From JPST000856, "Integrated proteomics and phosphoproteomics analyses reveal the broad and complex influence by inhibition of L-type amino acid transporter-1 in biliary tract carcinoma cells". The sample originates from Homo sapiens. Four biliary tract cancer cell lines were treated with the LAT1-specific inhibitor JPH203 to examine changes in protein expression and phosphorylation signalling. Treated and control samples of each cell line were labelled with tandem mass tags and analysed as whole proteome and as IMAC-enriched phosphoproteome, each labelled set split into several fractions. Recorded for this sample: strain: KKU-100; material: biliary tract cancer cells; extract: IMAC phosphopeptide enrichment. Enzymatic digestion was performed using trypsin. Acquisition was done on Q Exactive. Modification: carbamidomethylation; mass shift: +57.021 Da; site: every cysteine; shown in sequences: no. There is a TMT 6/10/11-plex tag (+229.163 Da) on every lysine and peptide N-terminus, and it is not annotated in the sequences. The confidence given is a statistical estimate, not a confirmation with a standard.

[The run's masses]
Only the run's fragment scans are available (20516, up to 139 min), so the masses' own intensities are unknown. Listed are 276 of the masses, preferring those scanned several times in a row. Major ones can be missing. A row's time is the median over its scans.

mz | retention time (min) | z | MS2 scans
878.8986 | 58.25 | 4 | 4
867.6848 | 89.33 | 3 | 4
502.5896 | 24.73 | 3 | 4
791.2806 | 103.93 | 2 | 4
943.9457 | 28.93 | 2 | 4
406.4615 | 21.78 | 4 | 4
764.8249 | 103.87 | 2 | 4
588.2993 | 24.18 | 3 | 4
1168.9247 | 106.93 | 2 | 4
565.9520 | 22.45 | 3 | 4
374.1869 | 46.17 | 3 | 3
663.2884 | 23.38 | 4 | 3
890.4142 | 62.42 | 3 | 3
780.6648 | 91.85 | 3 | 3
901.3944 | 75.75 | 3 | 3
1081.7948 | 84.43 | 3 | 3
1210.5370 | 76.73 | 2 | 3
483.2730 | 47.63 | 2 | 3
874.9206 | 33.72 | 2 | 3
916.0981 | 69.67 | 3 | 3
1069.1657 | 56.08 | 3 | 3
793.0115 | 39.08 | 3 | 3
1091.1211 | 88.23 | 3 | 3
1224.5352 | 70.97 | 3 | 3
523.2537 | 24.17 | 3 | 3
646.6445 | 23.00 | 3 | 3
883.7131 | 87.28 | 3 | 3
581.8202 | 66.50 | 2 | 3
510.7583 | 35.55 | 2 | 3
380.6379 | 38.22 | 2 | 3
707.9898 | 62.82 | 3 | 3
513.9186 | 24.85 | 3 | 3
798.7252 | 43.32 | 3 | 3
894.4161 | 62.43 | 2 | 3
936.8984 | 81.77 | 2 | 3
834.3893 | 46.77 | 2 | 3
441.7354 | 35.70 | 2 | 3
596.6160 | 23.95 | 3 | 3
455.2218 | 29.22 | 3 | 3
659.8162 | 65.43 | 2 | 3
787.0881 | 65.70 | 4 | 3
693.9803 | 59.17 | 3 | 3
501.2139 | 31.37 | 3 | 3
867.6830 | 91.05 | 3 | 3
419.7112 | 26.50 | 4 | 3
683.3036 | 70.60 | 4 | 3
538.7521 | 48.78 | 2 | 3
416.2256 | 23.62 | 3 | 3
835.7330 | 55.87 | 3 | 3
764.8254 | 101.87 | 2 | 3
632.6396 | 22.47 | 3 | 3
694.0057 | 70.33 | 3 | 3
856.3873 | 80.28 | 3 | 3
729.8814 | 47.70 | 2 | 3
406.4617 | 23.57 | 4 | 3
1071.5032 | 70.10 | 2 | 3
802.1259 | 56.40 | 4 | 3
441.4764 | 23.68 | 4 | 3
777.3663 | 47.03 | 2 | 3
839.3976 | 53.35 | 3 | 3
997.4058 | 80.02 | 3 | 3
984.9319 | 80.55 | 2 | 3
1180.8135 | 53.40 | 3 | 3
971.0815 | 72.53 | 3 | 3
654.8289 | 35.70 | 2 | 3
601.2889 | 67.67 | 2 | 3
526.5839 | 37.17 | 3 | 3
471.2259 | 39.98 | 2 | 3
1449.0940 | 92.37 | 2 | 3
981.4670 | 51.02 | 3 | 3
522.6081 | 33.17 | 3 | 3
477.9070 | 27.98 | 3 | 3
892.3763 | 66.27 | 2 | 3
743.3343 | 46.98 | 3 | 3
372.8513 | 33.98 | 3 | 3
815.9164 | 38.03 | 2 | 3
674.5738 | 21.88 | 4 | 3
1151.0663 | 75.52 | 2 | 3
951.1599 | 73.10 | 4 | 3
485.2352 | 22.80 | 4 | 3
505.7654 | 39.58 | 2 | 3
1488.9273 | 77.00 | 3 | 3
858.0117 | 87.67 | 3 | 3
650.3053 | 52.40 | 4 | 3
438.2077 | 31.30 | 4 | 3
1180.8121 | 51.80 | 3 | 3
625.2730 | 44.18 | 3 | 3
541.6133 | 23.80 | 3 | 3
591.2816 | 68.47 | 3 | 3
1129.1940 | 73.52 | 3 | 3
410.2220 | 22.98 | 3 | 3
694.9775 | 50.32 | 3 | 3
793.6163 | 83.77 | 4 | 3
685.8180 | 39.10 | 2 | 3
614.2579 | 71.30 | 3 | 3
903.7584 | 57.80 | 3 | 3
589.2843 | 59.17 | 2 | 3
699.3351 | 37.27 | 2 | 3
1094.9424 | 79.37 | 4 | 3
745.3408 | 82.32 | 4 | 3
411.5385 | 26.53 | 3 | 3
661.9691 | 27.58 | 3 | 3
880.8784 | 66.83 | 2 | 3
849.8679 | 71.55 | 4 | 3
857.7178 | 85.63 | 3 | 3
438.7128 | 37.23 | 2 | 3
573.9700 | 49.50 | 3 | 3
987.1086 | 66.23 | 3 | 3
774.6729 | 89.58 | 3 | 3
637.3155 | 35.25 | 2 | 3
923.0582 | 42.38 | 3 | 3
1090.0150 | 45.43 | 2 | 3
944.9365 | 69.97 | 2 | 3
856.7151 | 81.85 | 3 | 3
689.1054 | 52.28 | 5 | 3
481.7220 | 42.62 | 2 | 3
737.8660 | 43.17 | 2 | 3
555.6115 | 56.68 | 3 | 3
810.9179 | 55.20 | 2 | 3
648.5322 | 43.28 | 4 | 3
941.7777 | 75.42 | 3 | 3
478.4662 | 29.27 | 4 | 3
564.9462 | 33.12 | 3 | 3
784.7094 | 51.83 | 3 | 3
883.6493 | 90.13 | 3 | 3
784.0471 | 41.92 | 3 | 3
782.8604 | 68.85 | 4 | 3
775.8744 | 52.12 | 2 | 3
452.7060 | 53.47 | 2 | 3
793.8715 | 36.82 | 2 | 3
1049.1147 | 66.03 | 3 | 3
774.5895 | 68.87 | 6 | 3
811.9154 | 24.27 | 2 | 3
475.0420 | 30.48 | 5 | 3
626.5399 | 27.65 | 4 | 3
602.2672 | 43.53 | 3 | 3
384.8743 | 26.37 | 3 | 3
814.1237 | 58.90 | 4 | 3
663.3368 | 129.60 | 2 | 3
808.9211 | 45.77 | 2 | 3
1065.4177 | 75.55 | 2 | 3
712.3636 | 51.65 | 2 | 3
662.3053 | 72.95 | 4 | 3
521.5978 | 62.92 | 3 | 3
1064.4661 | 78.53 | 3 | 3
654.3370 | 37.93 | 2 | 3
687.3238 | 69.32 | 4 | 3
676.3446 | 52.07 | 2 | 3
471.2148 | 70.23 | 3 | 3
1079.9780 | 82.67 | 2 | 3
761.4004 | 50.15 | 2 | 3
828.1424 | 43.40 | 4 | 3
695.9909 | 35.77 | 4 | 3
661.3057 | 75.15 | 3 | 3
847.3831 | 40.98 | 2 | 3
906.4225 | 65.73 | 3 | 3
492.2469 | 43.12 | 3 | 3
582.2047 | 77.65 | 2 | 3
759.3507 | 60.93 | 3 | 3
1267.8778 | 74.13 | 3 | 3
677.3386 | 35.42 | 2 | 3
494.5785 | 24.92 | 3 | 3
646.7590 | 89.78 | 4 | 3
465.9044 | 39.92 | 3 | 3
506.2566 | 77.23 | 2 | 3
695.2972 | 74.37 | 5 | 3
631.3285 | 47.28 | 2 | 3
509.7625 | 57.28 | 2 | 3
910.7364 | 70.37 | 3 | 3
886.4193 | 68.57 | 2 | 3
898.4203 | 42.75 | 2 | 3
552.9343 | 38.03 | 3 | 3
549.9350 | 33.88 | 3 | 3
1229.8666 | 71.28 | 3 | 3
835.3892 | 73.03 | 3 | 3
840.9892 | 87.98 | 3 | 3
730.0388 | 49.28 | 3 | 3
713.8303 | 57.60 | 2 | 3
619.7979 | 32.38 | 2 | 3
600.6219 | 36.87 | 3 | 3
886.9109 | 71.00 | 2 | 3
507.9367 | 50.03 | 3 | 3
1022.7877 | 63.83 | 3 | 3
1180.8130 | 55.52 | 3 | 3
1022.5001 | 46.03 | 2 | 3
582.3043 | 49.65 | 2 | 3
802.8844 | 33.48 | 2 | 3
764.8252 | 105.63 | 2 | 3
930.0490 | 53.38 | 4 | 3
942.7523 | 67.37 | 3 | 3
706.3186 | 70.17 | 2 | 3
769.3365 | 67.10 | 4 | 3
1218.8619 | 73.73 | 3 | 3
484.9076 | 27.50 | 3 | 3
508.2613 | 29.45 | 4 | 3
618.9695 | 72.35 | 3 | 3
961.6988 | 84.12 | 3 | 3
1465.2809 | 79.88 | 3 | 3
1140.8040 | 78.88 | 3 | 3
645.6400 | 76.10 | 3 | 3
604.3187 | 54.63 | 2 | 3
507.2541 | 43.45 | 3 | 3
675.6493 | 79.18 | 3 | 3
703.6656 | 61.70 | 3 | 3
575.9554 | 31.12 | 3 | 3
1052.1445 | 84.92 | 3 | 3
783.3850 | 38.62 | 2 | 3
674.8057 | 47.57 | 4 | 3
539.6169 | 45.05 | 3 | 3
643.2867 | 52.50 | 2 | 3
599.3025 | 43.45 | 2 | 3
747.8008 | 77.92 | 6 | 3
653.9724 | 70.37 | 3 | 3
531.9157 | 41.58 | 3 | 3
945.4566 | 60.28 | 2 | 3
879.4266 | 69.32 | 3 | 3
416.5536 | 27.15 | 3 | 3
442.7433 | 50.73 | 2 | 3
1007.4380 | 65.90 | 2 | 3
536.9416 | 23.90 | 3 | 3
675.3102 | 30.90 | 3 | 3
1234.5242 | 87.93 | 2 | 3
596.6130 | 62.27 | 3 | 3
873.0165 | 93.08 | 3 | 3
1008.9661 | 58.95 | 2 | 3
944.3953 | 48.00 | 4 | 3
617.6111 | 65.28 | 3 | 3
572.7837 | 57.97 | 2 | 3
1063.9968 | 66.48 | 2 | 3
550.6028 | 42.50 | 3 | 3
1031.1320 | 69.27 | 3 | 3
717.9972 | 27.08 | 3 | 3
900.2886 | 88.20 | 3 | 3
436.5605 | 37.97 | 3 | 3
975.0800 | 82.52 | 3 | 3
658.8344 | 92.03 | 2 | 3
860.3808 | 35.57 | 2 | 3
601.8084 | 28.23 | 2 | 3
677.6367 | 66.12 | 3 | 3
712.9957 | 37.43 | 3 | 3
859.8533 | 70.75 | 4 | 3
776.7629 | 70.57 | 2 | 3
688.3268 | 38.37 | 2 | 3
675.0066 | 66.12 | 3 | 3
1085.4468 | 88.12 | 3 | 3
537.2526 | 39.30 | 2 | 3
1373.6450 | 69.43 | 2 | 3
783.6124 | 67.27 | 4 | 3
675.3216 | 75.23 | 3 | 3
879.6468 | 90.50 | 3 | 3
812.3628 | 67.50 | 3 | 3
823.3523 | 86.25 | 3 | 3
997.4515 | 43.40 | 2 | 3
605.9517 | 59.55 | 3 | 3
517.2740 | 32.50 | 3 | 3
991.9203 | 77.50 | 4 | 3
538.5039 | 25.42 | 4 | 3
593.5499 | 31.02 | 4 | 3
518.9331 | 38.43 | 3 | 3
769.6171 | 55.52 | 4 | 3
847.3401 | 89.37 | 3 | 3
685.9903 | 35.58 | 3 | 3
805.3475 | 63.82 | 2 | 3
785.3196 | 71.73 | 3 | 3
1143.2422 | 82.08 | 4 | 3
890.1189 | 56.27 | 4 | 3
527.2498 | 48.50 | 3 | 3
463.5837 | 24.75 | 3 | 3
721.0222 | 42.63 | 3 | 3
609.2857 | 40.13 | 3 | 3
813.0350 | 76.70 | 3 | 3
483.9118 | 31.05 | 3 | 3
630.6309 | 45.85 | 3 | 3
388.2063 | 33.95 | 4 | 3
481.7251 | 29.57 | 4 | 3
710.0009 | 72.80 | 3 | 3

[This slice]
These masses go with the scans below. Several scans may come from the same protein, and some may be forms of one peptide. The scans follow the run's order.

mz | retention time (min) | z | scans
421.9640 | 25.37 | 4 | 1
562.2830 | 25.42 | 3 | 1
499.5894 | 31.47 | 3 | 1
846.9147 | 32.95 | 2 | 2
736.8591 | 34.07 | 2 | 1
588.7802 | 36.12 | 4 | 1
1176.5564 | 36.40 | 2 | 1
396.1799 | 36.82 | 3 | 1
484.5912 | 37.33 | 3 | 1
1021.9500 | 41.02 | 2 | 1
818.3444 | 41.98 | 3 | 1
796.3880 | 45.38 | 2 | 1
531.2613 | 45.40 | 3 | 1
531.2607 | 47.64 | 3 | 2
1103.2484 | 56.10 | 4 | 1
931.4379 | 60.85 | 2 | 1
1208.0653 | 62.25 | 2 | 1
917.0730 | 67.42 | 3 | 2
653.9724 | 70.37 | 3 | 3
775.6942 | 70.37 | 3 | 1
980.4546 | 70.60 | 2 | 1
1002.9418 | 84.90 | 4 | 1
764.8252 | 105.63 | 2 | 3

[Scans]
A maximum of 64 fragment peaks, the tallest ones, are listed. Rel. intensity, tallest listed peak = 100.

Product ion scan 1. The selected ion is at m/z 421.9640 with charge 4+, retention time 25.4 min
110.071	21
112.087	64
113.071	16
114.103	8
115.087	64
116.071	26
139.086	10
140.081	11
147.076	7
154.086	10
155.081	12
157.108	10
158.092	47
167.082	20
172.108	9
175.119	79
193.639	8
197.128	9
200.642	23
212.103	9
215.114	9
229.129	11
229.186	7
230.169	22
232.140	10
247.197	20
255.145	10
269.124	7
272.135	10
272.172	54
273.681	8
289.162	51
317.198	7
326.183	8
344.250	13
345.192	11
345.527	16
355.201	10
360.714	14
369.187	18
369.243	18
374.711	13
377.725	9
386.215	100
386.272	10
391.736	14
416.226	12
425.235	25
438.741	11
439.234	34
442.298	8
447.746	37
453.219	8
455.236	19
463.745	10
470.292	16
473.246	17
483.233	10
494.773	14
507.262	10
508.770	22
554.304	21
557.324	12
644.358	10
Ranked matches: {"RTSSSERVS[Phospho]PGGR": "fairly confident"}
From: Echinoderm microtubule-associated protein-like 1 (EML1, O00423)
Marked peaks: 112.087: imm R-NH3, 155.081: PG internal, 157.108: y1-H2O, 158.092: y1-NH3, 175.119: y1, 193.639: b1++, 212.103: PGG internal, 215.114: y2-NH3, 230.169: tag ion, 232.140: y2, 272.135: y3-NH3, 289.162: y3, 345.192: b7+++, 369.187: y4-NH3, 374.711: b5++, 386.215: y4, 386.272: b1, 439.234: b6++, 455.236: y5-H3PO4, 463.745: y9-H3PO4++, 470.292: b2-NH3, 507.262: y10-H3PO4++, 508.770: b7-NH3++, 554.304: y6-H3PO4, 557.324: b3-NH3, 644.358: b4-NH3

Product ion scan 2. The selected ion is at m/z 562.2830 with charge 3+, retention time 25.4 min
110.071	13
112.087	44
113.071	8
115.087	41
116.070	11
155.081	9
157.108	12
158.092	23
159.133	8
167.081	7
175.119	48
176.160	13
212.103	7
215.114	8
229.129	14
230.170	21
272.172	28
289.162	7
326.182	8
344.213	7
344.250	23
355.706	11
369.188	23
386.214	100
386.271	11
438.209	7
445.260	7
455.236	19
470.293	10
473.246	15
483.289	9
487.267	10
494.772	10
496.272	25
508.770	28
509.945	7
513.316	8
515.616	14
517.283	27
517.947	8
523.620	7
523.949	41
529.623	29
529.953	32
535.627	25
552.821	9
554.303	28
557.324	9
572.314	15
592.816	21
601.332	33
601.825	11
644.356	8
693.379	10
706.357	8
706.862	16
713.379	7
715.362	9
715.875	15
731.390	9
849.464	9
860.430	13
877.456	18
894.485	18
Same neutral mass as scan 1, in a different charge state and at about the same time. The peaks in common include scan 1's b1, y1, y3 and y4.
Ranked matches: {"RTSSSERVS[Phospho]PGGR": "confident"}
From: Echinoderm microtubule-associated protein-like 1 (EML1, O00423)
Marked peaks: 112.087: imm R-NH3, 155.081: PG internal, 157.108: y1-H2O, 158.092: y1-NH3, 175.119: y1, 212.103: PGG internal, 215.114: y2-NH3, 230.170: tag ion, 289.162: y3, 355.706: y7-H3PO4++, 369.188: y4-NH3, 386.214: y4, 386.271: b1, 455.236: y5-H3PO4, 470.293: b2-NH3, 508.770: b7-NH3++, 517.283: b7++, 529.623: prec-H3PO4+++, 529.953: prec-H3PO4+++ 13C, 554.303: y6-H3PO4, 557.324: b3-NH3, 601.332: b9-H3PO4++, 644.356: b4-NH3, 731.390: b5-NH3, 849.464: a6, 860.430: b6-NH3, 877.456: b6

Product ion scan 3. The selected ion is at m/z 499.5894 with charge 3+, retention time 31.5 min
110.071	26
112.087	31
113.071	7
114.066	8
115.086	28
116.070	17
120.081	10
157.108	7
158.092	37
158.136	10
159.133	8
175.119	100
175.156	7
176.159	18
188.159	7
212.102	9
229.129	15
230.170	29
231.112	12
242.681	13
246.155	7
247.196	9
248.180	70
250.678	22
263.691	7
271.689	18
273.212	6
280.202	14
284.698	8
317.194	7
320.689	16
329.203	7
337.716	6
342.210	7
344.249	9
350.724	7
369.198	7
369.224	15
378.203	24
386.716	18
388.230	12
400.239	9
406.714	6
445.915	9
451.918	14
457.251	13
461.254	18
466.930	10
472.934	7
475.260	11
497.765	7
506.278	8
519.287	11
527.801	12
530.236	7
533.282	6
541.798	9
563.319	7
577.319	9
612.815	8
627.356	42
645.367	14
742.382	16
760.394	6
Ranked matches: {"RRDDGLS[Phospho]AAAR": "confident"}
From: Small EDRK-rich factor 2 (SERF2, P84101)
Marked peaks: 112.087: imm R-NH3, 157.108: y1-H2O, 158.092: y1-NH3, 175.119: y1, 229.129: y2-NH3, 230.170: tag ion, 246.155: y2, 271.689: b2++, 317.194: y3, 320.689: b3-NH3++, 329.203: b3++, 378.203: b4-NH3++, 386.716: b4++, 388.230: y4, 406.714: b5-NH3++, 457.251: y5-H3PO4, 466.930: prec-H3PO4+++, 506.278: b7-H3PO4++, 541.798: b8-H3PO4++, 577.319: b9-H3PO4++, 627.356: y7-H3PO4, 742.382: y8-H3PO4

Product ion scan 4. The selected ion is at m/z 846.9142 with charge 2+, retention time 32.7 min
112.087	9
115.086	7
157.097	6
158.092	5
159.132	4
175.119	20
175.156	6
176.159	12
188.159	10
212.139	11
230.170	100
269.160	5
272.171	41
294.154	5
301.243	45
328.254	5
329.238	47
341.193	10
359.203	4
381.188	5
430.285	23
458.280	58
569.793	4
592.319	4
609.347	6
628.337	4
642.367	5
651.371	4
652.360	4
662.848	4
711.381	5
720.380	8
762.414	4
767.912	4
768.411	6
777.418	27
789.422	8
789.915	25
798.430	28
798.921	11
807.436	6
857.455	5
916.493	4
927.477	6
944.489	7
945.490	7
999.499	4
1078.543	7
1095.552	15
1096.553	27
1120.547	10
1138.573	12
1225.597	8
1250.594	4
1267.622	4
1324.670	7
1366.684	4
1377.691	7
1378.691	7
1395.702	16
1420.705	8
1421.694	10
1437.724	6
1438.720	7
Ranked matches: {"VEPSSQSPGRS[Phospho]PR": "fairly confident"}
From: ELKS/Rab6-interacting/CAST family member 1 (ERC1, Q8IUD2)
Marked peaks: 112.087: imm R-NH3, 158.092: y1-NH3, 175.119: y1, 230.170: tag ion, 272.171: y2, 301.243: a1, 329.238: b1, 341.193: y3-H3PO4, 430.285: a2, 458.280: b2, 642.367: b4, 651.371: y6-H3PO4, 711.381: b5-H2O, 857.455: b6, 916.493: a7, 944.489: b7, 945.490: b7 13C

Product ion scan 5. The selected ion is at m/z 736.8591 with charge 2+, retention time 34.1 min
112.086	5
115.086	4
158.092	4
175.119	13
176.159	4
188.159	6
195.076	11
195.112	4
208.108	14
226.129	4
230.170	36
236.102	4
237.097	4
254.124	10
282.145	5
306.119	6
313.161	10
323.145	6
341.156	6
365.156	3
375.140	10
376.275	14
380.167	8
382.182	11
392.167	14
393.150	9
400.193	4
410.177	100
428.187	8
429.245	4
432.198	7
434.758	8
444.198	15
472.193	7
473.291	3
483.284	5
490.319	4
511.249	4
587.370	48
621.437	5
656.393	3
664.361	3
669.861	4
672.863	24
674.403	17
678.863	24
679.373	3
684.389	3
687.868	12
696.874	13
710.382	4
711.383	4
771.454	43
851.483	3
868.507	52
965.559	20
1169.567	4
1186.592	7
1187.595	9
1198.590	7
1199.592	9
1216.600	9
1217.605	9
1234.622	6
Ranked matches: unknown

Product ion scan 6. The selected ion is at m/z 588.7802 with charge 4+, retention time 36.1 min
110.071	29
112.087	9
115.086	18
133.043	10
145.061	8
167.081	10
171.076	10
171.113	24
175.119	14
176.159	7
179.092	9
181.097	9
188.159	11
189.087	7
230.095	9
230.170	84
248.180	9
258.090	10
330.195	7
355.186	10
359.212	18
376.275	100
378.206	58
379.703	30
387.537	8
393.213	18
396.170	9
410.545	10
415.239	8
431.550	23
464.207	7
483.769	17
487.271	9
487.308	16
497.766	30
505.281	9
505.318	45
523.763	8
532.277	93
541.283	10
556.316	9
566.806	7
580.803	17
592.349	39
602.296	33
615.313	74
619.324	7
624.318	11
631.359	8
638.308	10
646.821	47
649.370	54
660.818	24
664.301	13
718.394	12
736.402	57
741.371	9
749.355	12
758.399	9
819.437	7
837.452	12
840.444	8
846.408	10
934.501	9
Ranked matches: {"EQDRVHS[Phospho]PCPTSGSEK": "confident"}
From: RNA-binding region-containing protein 3 (RNPC3, Q96LT9)
Marked peaks: 110.071: imm H, 112.087: imm R-NH3, 133.043: imm C(cam), 145.061: SG internal, 171.076: TS-H2O internal, 189.087: TS internal, 230.095: PC-CO internal, 230.170: tag ion, 258.090: PC internal, 359.212: b1, 376.275: y1, 379.703: b4++, 487.271: b2, 487.308: y2-H2O, 497.766: b6++, 505.318: y2, 532.277: b7-H3PO4++, 580.803: b8-H3PO4++, 592.349: y3, 602.296: b3, 631.359: y4-H2O, 649.370: y4, 660.818: b9-H3PO4++, 718.394: y5-H2O, 736.402: y5, 741.371: b4-NH3, 758.399: b4, 819.437: y6-H2O, 837.452: y6, 840.444: b5-NH3, 934.501: y7

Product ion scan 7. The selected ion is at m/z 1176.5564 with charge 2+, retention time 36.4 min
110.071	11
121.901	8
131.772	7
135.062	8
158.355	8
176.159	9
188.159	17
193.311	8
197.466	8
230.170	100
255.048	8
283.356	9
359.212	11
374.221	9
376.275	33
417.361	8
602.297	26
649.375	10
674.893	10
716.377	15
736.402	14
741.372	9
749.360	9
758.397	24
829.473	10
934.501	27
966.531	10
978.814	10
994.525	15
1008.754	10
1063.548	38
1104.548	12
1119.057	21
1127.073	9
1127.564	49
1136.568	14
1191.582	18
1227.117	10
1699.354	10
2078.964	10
Same neutral mass as scan 6, at another charge and at about the same time. Recurring here: scan 6's b1, b3, b4, y1, y4, y5 and y7.
Ranked matches: {"EQDRVHS[Phospho]PCPTSGSEK": "confident"}
From: RNA-binding region-containing protein 3 (RNPC3, Q96LT9)
Marked peaks: 110.071: imm H, 230.170: tag ion, 359.212: b1, 376.275: y1, 602.297: b3, 649.375: y4, 736.402: y5, 741.372: b4-NH3, 758.397: b4, 934.501: y7, 966.531: a6, 994.525: b6, 1063.548: b7-H3PO4, 1127.564: prec-H3PO4++, 1191.582: y9

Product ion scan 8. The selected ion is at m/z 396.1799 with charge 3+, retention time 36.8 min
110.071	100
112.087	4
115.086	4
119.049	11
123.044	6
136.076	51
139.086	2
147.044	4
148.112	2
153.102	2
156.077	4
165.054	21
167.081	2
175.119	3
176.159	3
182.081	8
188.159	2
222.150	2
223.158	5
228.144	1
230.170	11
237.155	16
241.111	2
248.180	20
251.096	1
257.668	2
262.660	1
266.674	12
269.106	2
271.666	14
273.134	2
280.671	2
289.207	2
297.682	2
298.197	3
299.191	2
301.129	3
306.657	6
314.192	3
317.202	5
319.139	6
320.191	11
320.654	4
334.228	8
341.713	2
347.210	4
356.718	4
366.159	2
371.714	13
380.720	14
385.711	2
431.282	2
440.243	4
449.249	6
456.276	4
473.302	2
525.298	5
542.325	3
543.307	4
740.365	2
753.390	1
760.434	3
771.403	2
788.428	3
Ranked matches: {"SRS[Phospho]PMHY": "leaning"}
From: Zinc finger protein 638 (ZNF638, Q14966), if the peptide is right
Marked peaks: 110.071: imm H, 112.087: imm R-NH3, 136.076: imm Y, 182.081: y1, 230.170: tag ion, 237.155: b2++, 241.111: MH-CO internal, 269.106: MH internal, 271.666: b3-H3PO4++, 289.207: a1, 301.129: y2-H2O, 317.202: b1, 319.139: y2, 320.191: b4-H3PO4++, 320.654: b3++, 366.159: PMH internal, 385.711: b5-H3PO4++, 456.276: b2-NH3, 473.302: b2, 542.325: b3-H3PO4

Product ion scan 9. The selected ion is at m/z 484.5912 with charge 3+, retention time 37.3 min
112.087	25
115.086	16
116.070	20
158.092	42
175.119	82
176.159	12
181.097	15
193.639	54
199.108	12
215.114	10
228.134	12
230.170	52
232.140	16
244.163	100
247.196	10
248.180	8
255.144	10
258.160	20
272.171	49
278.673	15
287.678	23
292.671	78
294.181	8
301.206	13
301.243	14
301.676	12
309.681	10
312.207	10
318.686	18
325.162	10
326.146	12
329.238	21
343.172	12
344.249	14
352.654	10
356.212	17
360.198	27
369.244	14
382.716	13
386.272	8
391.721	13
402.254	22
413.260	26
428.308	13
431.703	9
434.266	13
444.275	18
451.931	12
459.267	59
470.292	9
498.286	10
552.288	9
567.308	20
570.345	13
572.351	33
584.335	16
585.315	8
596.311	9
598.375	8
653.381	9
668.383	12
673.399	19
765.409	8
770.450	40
Ranked matches: {"RES[Phospho]PTIVQGR": "confident"}
From: Histidine--tRNA ligase, mitochondrial (HARS2, P49590)
Marked peaks: 112.087: imm R-NH3, 158.092: y1-NH3, 175.119: y1, 181.097: PT-H2O internal, 193.639: b1++, 199.108: PT internal, 215.114: y2-NH3, 228.134: VQ internal, 230.170: tag ion, 232.140: y2, 258.160: b2++, 292.671: b3-H3PO4++, 343.172: y3-NH3, 360.198: y3, 386.272: b1, 391.721: b5-H3PO4++, 431.703: b5-H2O++, 451.931: prec-H3PO4+++, 459.267: y4, 498.286: b2-NH3, 572.351: y5, 584.335: b3-H3PO4, 673.399: y6, 770.450: y7

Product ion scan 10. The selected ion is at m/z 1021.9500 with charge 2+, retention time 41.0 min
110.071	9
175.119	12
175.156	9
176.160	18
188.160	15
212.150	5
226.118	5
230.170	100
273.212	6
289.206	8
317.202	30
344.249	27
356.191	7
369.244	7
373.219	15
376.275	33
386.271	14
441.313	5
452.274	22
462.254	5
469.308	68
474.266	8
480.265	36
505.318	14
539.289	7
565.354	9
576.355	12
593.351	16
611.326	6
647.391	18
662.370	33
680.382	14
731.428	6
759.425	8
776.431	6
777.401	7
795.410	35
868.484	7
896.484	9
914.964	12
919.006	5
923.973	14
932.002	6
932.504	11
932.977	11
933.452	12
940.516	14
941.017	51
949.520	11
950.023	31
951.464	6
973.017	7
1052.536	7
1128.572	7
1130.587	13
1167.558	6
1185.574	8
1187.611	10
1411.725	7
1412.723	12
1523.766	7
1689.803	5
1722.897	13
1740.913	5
Ranked matches: {"SYIS[Phospho]PHSS[Phospho]PSHTPTR": "fairly confident"}
From: Autophagy-related protein 2 homolog B (ATG2B, Q96BY7)
Marked peaks: 110.071: imm H, 175.119: y1, 230.170: tag ion, 289.206: a1, 317.202: b1, 356.191: y3-NH3, 373.219: y3, 452.274: a2, 462.254: b2-H2O, 474.266: y4, 480.265: b2, 565.354: a3, 593.351: b3, 611.326: y5, 662.370: b4-H3PO4, 759.425: b5-H3PO4, 777.401: y7-H2O, 795.410: y7, 896.484: b6-H3PO4, 951.464: y9-H3PO4, 1185.574: y11-H3PO4

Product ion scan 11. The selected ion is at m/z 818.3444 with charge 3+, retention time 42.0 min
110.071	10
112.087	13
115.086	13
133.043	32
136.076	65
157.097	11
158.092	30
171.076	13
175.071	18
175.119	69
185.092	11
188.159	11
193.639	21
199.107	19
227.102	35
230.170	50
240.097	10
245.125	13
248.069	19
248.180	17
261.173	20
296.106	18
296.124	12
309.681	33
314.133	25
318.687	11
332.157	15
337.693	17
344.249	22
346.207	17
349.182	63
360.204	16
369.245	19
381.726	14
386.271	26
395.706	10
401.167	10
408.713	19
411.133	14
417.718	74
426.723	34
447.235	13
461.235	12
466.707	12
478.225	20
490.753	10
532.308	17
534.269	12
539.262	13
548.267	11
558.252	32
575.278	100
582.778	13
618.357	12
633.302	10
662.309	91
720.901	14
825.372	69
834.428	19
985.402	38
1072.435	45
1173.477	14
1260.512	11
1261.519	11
Ranked matches: {"RYS[Phospho]TDSSSSTSCYSPESSR": "leaning", "RYST[Phospho]DSSSSTSCYSPESSR": "doubtful"}
The peaks do not settle the modification site.
From: Pecanex-like protein 3 (PCNX3, Q9H6A9)
Marked peaks (first sequence): 112.087: imm R-NH3, 133.043: imm C(cam), 136.076: imm Y, 157.097: SP-CO internal, 158.092: y1-NH3, 175.071: SS internal, 175.119: y1, 185.092: SP internal, 193.639: b1++, 199.107: PE-CO internal, 227.102: PE internal, 230.170: tag ion, 245.125: y2-NH3, 248.069: SC internal, 296.124: SPE-H2O internal, 309.681: b3-H3PO4++, 314.133: SPE internal, 332.157: y3-NH3, 349.182: y3, 360.204: b4-H3PO4++, 386.271: b1, 401.167: SPES internal, 411.133: SCY internal, 417.718: b5-H3PO4++, 461.235: b6-H3PO4++, 466.707: b5++, 478.225: y4, 532.308: b2-NH3, 548.267: b8-H3PO4++, 558.252: y5-NH3, 575.278: y5, 618.357: b3-H3PO4, 662.309: y6, 825.372: y7, 834.428: b5-H3PO4, 985.402: y8, 1072.435: y9, 1173.477: y10, 1260.512: y11, 1261.519: y11 13C

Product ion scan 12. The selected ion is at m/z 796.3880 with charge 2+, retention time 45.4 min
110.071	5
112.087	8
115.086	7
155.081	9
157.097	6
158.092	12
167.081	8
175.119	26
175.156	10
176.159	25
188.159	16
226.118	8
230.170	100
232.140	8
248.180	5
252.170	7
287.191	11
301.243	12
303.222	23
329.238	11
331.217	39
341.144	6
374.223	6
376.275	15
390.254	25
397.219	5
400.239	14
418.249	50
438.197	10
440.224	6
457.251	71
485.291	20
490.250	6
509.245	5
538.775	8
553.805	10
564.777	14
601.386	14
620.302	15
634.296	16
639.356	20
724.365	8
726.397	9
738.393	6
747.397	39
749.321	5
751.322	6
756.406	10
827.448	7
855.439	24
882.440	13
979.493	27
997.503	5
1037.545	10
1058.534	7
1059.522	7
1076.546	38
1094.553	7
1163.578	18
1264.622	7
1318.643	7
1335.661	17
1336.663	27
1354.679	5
Ranked matches: {"TSPPGGELS[Phospho]PGAGR": "confident"}
From: Forkhead box protein C2 (FOXC2, Q99958)
Marked peaks: 112.087: imm R-NH3, 155.081: PG internal, 158.092: y1-NH3, 175.119: y1, 226.118: PGA internal, 230.170: tag ion, 232.140: y2, 303.222: a1, 331.217: b1, 341.144: PGGE internal, 390.254: a2, 400.239: b2-H2O, 418.249: b2, 438.197: PPGGE internal, 440.224: y5-NH3, 457.251: y5, 490.250: y11-H3PO4++, 538.775: y12-H3PO4++, 639.356: y7-H3PO4, 726.397: b6, 747.397: prec-H3PO4++, 827.448: a7, 855.439: b7, 882.440: y10-H3PO4, 979.493: y11-H3PO4, 1037.545: b9-H3PO4, 1076.546: y12-H3PO4, 1163.578: y13-H3PO4

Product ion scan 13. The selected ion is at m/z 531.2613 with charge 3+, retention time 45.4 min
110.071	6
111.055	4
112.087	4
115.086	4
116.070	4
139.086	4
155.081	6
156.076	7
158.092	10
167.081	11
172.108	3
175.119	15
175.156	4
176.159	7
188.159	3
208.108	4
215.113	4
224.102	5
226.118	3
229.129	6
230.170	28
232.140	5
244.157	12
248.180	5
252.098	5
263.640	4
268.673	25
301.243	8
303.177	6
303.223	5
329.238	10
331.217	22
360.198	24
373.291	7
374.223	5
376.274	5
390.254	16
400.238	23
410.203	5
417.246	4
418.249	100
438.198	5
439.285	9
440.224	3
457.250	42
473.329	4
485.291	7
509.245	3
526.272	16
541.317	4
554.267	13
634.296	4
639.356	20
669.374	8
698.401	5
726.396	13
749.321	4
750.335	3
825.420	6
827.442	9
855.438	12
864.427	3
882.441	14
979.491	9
The same neutral mass as scan 12, in a different charge state and at about the same time. Recurring here: that scan's b1, b2, b6, b7, y1, y2 and y5.
Ranked matches: {"TSPPGGELS[Phospho]PGAGR": "confident"}
From: Forkhead box protein C2 (FOXC2, Q99958)
Marked peaks: 112.087: imm R-NH3, 155.081: PG internal, 158.092: y1-NH3, 175.119: y1, 215.113: y2-NH3, 226.118: PGA internal, 229.129: y5++, 230.170: tag ion, 232.140: y2, 263.640: y6-H3PO4++, 303.177: y3, 303.223: a1, 331.217: b1, 360.198: y4, 390.254: a2, 400.238: b2-H2O, 418.249: b2, 438.198: PPGGE internal, 440.224: y5-NH3, 457.250: y5, 526.272: y6-H3PO4, 639.356: y7-H3PO4, 669.374: b5, 698.401: a6, 726.396: b6, 825.420: y9-H3PO4, 827.442: a7, 855.438: b7, 882.441: y10-H3PO4, 979.491: y11-H3PO4

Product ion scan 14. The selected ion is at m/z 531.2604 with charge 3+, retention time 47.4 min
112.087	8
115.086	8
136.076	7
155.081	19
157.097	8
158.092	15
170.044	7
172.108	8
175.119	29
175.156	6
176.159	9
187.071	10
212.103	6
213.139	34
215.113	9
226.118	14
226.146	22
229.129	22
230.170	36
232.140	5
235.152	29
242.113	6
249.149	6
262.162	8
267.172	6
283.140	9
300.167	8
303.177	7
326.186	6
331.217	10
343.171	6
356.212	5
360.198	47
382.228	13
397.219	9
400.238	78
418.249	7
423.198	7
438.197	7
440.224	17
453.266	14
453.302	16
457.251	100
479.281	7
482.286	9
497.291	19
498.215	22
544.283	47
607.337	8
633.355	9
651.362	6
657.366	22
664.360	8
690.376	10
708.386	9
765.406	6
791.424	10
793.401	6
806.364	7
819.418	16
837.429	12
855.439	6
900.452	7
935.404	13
The same neutral mass as scan 12, in a different charge state, but 2 min later. A modification may sit on another residue here, which would move the fragments between the two sites. Shared peaks include that scan's b1, y1, y2 and y5.
Ranked matches: {"TS[Phospho]PPGGELSPGAGR": "confident"}
From: Forkhead box protein C2 (FOXC2, Q99958)
Marked peaks: 112.087: imm R-NH3, 155.081: PG internal, 158.092: y1-NH3, 175.119: y1, 187.071: GE internal, 212.103: PGG internal, 215.113: y2-NH3, 226.118: PGA internal, 229.129: y5++, 230.170: tag ion, 232.140: y2, 242.113: SPG internal, 283.140: PGAG internal, 303.177: y3, 331.217: b1, 343.171: y4-NH3, 360.198: y4, 400.238: b2-H3PO4, 438.197: PPGGE internal, 440.224: y5-NH3, 457.251: y5, 497.291: b3-H3PO4, 498.215: b2, 544.283: y6, 651.362: b5-H3PO4, 657.366: y7, 708.386: b6-H3PO4, 806.364: b6, 837.429: b7-H3PO4, 900.452: y10, 935.404: b7

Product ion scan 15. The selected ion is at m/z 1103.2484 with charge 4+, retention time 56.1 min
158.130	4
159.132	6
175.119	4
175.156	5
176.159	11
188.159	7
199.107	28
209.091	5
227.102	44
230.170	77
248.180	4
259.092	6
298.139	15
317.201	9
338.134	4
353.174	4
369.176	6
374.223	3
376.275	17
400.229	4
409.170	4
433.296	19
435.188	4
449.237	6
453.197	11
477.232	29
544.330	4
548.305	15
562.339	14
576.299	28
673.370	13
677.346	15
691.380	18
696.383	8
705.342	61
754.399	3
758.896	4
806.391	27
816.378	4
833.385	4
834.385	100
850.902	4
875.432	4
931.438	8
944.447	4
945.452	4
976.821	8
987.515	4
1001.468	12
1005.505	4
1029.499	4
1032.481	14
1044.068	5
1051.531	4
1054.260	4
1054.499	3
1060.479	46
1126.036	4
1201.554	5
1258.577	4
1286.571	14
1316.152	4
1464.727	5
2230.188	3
Ranked matches: {"SCVEEPEPEPEAAEGDGDKKGNAEGS[Phospho]S[Phospho]DEEGK": "fairly confident"}
From: Hepatoma-derived growth factor (HDGF, P51858)
Marked peaks: 199.107: EP-CO internal, 209.091: EP-H2O internal, 227.102: EP internal, 230.170: tag ion, 259.092: EE internal, 298.139: PEA internal, 317.201: b1, 369.176: PEAA internal, 376.275: y1, 433.296: y2, 449.237: a2, 453.197: EPEP internal, 477.232: b2, 544.330: y3-H2O, 548.305: a3, 562.339: y3, 576.299: b3, 673.370: y4-H2O, 677.346: a4, 691.380: y4, 705.342: b4, 806.391: a5, 816.378: b5-H2O, 834.385: b5, 875.432: y6-H3PO4, 931.438: b6, 1032.481: a7, 1060.479: b7, 1258.577: a9, 1286.571: b9

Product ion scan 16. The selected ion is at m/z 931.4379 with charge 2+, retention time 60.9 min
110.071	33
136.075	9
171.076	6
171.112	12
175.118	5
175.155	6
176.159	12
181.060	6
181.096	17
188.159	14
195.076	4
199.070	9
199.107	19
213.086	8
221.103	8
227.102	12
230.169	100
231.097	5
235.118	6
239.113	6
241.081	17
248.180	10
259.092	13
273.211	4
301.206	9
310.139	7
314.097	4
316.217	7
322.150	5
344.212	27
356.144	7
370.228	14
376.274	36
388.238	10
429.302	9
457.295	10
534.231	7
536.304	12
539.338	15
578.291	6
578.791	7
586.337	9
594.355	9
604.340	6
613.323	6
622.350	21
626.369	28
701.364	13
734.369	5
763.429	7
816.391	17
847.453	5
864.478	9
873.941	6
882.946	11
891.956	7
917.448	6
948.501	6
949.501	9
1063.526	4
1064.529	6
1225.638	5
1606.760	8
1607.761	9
Ranked matches: {"NLEDDTLS[Phospho]ECK": "confident"}
From: Zinc finger protein 638 (ZNF638, Q14966)
Marked peaks: 230.169: tag ion, 316.217: a1, 344.212: b1, 376.274: y1, 429.302: a2, 457.295: b2, 536.304: y2, 586.337: b3, 701.364: b4, 734.369: y4-H3PO4, 816.391: b5, 847.453: y5-H3PO4, 948.501: y6-H3PO4, 1063.526: y7-H3PO4

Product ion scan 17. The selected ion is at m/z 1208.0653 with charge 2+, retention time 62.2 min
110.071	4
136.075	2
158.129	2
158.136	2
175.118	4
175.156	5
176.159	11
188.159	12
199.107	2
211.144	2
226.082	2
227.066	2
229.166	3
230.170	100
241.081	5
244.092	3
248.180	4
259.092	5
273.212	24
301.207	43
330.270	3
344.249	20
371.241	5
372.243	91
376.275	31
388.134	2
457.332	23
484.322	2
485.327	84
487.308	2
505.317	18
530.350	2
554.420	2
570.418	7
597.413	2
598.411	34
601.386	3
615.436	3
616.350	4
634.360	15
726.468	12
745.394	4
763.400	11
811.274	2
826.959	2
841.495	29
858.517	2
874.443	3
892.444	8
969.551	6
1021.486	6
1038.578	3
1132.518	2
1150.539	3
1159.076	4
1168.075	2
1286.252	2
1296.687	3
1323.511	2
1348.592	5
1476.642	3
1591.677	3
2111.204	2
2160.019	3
Ranked matches: none found

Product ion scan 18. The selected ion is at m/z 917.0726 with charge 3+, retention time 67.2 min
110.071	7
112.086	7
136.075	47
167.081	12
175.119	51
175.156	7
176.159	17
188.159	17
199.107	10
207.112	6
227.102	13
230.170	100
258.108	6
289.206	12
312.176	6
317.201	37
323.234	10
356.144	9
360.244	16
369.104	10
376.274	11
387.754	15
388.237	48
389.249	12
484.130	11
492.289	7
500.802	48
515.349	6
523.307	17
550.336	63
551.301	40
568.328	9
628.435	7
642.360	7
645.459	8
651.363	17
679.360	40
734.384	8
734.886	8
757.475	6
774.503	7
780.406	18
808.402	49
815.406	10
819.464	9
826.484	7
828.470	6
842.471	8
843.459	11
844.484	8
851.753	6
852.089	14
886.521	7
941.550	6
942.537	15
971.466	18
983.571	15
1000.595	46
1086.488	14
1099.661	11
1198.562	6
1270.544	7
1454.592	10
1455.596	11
Ranked matches: {"SAYQEYDS[Phospho]DS[Phospho]DVPEELKR": "confident"}
From: Syndetin (VPS50, Q96JG6)
Marked peaks: 112.086: imm R-NH3, 136.075: imm Y, 175.119: y1, 199.107: PE-CO internal, 227.102: PE internal, 230.170: tag ion, 258.108: QE internal, 289.206: a1, 317.201: b1, 323.234: y3++, 356.144: PEE internal, 360.244: a2, 387.754: y4++, 388.237: b2, 492.289: y6-NH3++, 500.802: y6++, 515.349: y2-NH3, 523.307: a3, 550.336: y7++, 551.301: b3, 628.435: y3-NH3, 642.360: y9-H3PO4++, 645.459: y3, 651.363: a4, 679.360: b4, 757.475: y4-NH3, 774.503: y4, 780.406: a5, 808.402: b5, 826.484: PEELK internal, 886.521: y5-NH3, 971.466: b6, 983.571: y6-NH3, 1000.595: y6, 1086.488: b7, 1099.661: y7, 1270.544: b9-H3PO4

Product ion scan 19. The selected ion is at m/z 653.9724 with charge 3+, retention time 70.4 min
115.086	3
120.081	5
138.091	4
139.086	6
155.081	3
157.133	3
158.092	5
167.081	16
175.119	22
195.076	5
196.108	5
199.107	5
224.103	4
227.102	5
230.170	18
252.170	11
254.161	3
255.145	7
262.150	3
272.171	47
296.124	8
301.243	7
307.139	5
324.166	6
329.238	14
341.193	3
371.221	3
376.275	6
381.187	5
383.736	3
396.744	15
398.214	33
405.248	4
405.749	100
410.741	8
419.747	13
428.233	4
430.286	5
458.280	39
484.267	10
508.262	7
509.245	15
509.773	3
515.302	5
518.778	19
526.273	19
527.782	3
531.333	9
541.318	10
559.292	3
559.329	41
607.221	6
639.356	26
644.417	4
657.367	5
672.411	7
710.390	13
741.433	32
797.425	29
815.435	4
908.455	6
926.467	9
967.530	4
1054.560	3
Ranked matches: {"VETLS[Phospho]PESALQGS[Phospho]PR": "confident"}
From: Forkhead box protein C2 (FOXC2, Q99958)
Marked peaks: 158.092: y1-NH3, 175.119: y1, 199.107: PE-CO internal, 227.102: PE internal, 230.170: tag ion, 254.161: y2-H2O, 255.145: y2-NH3, 272.171: y2, 301.243: a1, 329.238: b1, 341.193: y3-H3PO4, 398.214: y4-H3PO4, 430.286: a2, 458.280: b2, 526.273: y5-H3PO4, 531.333: a3, 541.318: b3-H2O, 559.329: b3, 607.221: y5-NH3, 639.356: y6-H3PO4, 644.417: a4, 672.411: b4, 710.390: y7-H3PO4, 741.433: b5-H3PO4, 797.425: y8-H3PO4, 926.467: y9-H3PO4, 967.530: b7-H3PO4, 1054.560: b8-H3PO4

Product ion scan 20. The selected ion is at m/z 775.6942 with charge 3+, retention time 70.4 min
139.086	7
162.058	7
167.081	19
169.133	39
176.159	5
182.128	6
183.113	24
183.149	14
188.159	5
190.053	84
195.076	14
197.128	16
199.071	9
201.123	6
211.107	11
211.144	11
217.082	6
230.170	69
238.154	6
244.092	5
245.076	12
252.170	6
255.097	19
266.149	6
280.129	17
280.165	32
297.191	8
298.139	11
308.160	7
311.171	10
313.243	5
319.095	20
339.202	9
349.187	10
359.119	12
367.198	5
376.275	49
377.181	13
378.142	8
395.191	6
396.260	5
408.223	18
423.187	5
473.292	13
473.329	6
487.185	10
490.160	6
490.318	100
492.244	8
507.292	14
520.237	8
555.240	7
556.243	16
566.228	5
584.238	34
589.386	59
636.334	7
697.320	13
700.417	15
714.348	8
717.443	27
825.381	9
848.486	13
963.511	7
Ranked matches: unknown

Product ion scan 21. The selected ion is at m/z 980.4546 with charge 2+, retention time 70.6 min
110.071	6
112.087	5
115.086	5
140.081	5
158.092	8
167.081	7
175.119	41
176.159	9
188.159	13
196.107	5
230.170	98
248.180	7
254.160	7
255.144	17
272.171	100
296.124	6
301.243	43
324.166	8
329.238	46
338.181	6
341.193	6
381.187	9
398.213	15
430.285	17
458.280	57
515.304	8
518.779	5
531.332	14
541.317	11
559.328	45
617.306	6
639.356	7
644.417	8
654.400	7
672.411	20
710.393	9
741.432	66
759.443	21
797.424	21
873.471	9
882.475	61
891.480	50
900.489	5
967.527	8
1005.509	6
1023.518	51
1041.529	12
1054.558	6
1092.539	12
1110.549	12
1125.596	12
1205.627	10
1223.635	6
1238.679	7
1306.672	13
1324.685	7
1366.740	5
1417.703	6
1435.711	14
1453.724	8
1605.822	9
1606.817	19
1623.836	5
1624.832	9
The same neutral mass as scan 19, in a different charge state and at about the same time. Shared peaks include that scan's b1, b2, b3, b4, y1 and y2.
Ranked matches: {"VETLS[Phospho]PESALQGS[Phospho]PR": "confident"}
From: Forkhead box protein C2 (FOXC2, Q99958)
Marked peaks: 112.087: imm R-NH3, 158.092: y1-NH3, 175.119: y1, 230.170: tag ion, 254.160: y2-H2O, 255.144: y2-NH3, 272.171: y2, 301.243: a1, 329.238: b1, 341.193: y3-H3PO4, 398.213: y4-H3PO4, 430.285: a2, 458.280: b2, 531.332: a3, 541.317: b3-H2O, 559.328: b3, 639.356: y6-H3PO4, 644.417: a4, 654.400: b4-H2O, 672.411: b4, 710.393: y7-H3PO4, 741.432: b5-H3PO4, 797.424: y8-H3PO4, 967.527: b7-H3PO4, 1023.518: y10-H3PO4, 1054.558: b8-H3PO4, 1125.596: b9-H3PO4, 1238.679: b10-H3PO4, 1366.740: b11-H3PO4

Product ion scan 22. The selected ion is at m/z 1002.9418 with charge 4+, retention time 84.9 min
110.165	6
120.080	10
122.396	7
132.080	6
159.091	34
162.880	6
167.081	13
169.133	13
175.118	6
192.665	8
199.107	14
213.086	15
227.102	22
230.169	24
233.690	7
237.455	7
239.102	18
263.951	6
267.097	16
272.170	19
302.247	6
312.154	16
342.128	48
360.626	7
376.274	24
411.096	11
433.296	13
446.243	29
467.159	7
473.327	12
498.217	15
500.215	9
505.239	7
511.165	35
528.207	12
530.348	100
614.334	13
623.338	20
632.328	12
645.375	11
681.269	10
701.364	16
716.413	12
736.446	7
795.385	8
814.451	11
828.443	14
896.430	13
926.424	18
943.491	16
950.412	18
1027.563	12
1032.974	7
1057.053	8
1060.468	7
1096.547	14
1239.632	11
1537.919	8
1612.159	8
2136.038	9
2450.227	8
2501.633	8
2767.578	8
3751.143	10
Ranked matches: {"TDPASLET[Phospho]GQDSEDDSGEPEDWVPDPVDADPGK": "tentative", "TDPASLETGQDS[Phospho]EDDSGEPEDWVPDPVDADPGK": "doubtful", "TDPASLETGQDSEDDS[Phospho]GEPEDWVPDPVDADPGK": "doubtful"}
The peaks do not settle the modification site.
From: Anaphase-promoting complex subunit 2 (ANAPC2, Q9UJX6)
Marked peaks (first sequence): 159.091: imm W, 230.169: tag ion, 312.154: VPD internal, 342.128: PED internal, 376.274: y1, 433.296: y2, 446.243: b2, 498.217: PVDAD internal, 528.207: PEDW internal, 530.348: y3, 614.334: b4, 645.375: y4, 701.364: b5, 716.413: y5, 814.451: b6, 943.491: b7, 1027.563: y8, 1239.632: y10

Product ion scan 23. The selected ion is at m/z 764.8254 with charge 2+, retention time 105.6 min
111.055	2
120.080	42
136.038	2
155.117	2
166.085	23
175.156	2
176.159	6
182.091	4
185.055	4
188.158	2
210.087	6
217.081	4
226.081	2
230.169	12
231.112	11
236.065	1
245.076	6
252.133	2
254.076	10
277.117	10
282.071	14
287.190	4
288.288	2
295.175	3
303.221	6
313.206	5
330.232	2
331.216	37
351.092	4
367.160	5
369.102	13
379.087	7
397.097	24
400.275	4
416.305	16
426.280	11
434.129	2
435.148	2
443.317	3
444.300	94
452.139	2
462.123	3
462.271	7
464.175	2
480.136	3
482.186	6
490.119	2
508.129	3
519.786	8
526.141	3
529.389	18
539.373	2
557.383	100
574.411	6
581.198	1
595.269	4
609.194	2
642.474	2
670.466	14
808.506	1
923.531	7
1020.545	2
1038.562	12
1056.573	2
Ranked matches: {"TLLLS[Phospho]S[Phospho]DDEF": "confident"}
From: Transmembrane protein 184B (TMEM184B, Q9Y519)
Marked peaks: 120.080: imm F, 166.085: y1, 217.081: DE-CO internal, 230.169: tag ion, 245.076: DE internal, 277.117: y2-H2O, 303.221: a1, 331.216: b1, 416.305: a2, 444.300: b2, 529.389: a3, 539.373: b3-H2O, 557.383: b3, 642.474: a4, 670.466: b4

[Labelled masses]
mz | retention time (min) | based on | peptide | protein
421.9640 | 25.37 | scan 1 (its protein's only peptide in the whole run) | RTSSSERVS[Phospho]PGGR | EML1 (rests on one peptide)
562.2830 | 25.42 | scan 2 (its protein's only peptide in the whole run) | RTSSSERVS[Phospho]PGGR | EML1 (rests on one peptide)
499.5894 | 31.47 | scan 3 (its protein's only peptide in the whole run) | RRDDGLS[Phospho]AAAR | SERF2 (rests on one peptide)
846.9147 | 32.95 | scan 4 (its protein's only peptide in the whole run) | VEPSSQSPGRS[Phospho]PR | ERC1 (rests on one peptide)
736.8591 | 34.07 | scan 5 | unknown | -
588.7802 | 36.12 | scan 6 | EQDRVHS[Phospho]PCPTSGSEK | RNPC3
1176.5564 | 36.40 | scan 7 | EQDRVHS[Phospho]PCPTSGSEK | RNPC3
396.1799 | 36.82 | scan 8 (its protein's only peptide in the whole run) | SRS[Phospho]PMHY (uncertain) | ZNF638, if the peptide is right (rests on one peptide)
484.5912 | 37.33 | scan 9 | RES[Phospho]PTIVQGR | HARS2
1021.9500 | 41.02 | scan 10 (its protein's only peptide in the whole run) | SYIS[Phospho]PHSS[Phospho]PSHTPTR | ATG2B (rests on one peptide)
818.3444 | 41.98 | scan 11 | RYS[Phospho]TDSSSSTSCYSPESSR (site uncertain) | PCNX3
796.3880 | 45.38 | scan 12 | TSPPGGELS[Phospho]PGAGR | FOXC2
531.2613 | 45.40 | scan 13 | TSPPGGELS[Phospho]PGAGR | FOXC2
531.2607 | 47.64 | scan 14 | TS[Phospho]PPGGELSPGAGR | FOXC2
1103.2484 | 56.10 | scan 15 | SCVEEPEPEPEAAEGDGDKKGNAEGS[Phospho]S[Phospho]DEEGK | HDGF
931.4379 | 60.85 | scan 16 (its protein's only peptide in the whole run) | NLEDDTLS[Phospho]ECK | ZNF638 (rests on one peptide)
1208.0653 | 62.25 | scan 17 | unknown | -
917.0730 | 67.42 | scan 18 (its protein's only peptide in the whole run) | SAYQEYDS[Phospho]DS[Phospho]DVPEELKR | VPS50 (rests on one peptide)
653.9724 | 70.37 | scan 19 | VETLS[Phospho]PESALQGS[Phospho]PR | FOXC2
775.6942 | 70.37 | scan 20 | unknown | -
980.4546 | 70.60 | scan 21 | VETLS[Phospho]PESALQGS[Phospho]PR | FOXC2
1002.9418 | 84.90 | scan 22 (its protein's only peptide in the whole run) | TDPASLET[Phospho]GQDSEDDSGEPEDWVPDPVDADPGK (site uncertain) | ANAPC2 (rests on one peptide)
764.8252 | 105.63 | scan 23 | TLLLS[Phospho]S[Phospho]DDEF | TMEM184B

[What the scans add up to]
- Scans 12, 13, 14, 19 and 21: 2 peptides of Forkhead box protein C2 (FOXC2, Q99958). These scans cover residues 228-242 and 280-293 of its 501 residues.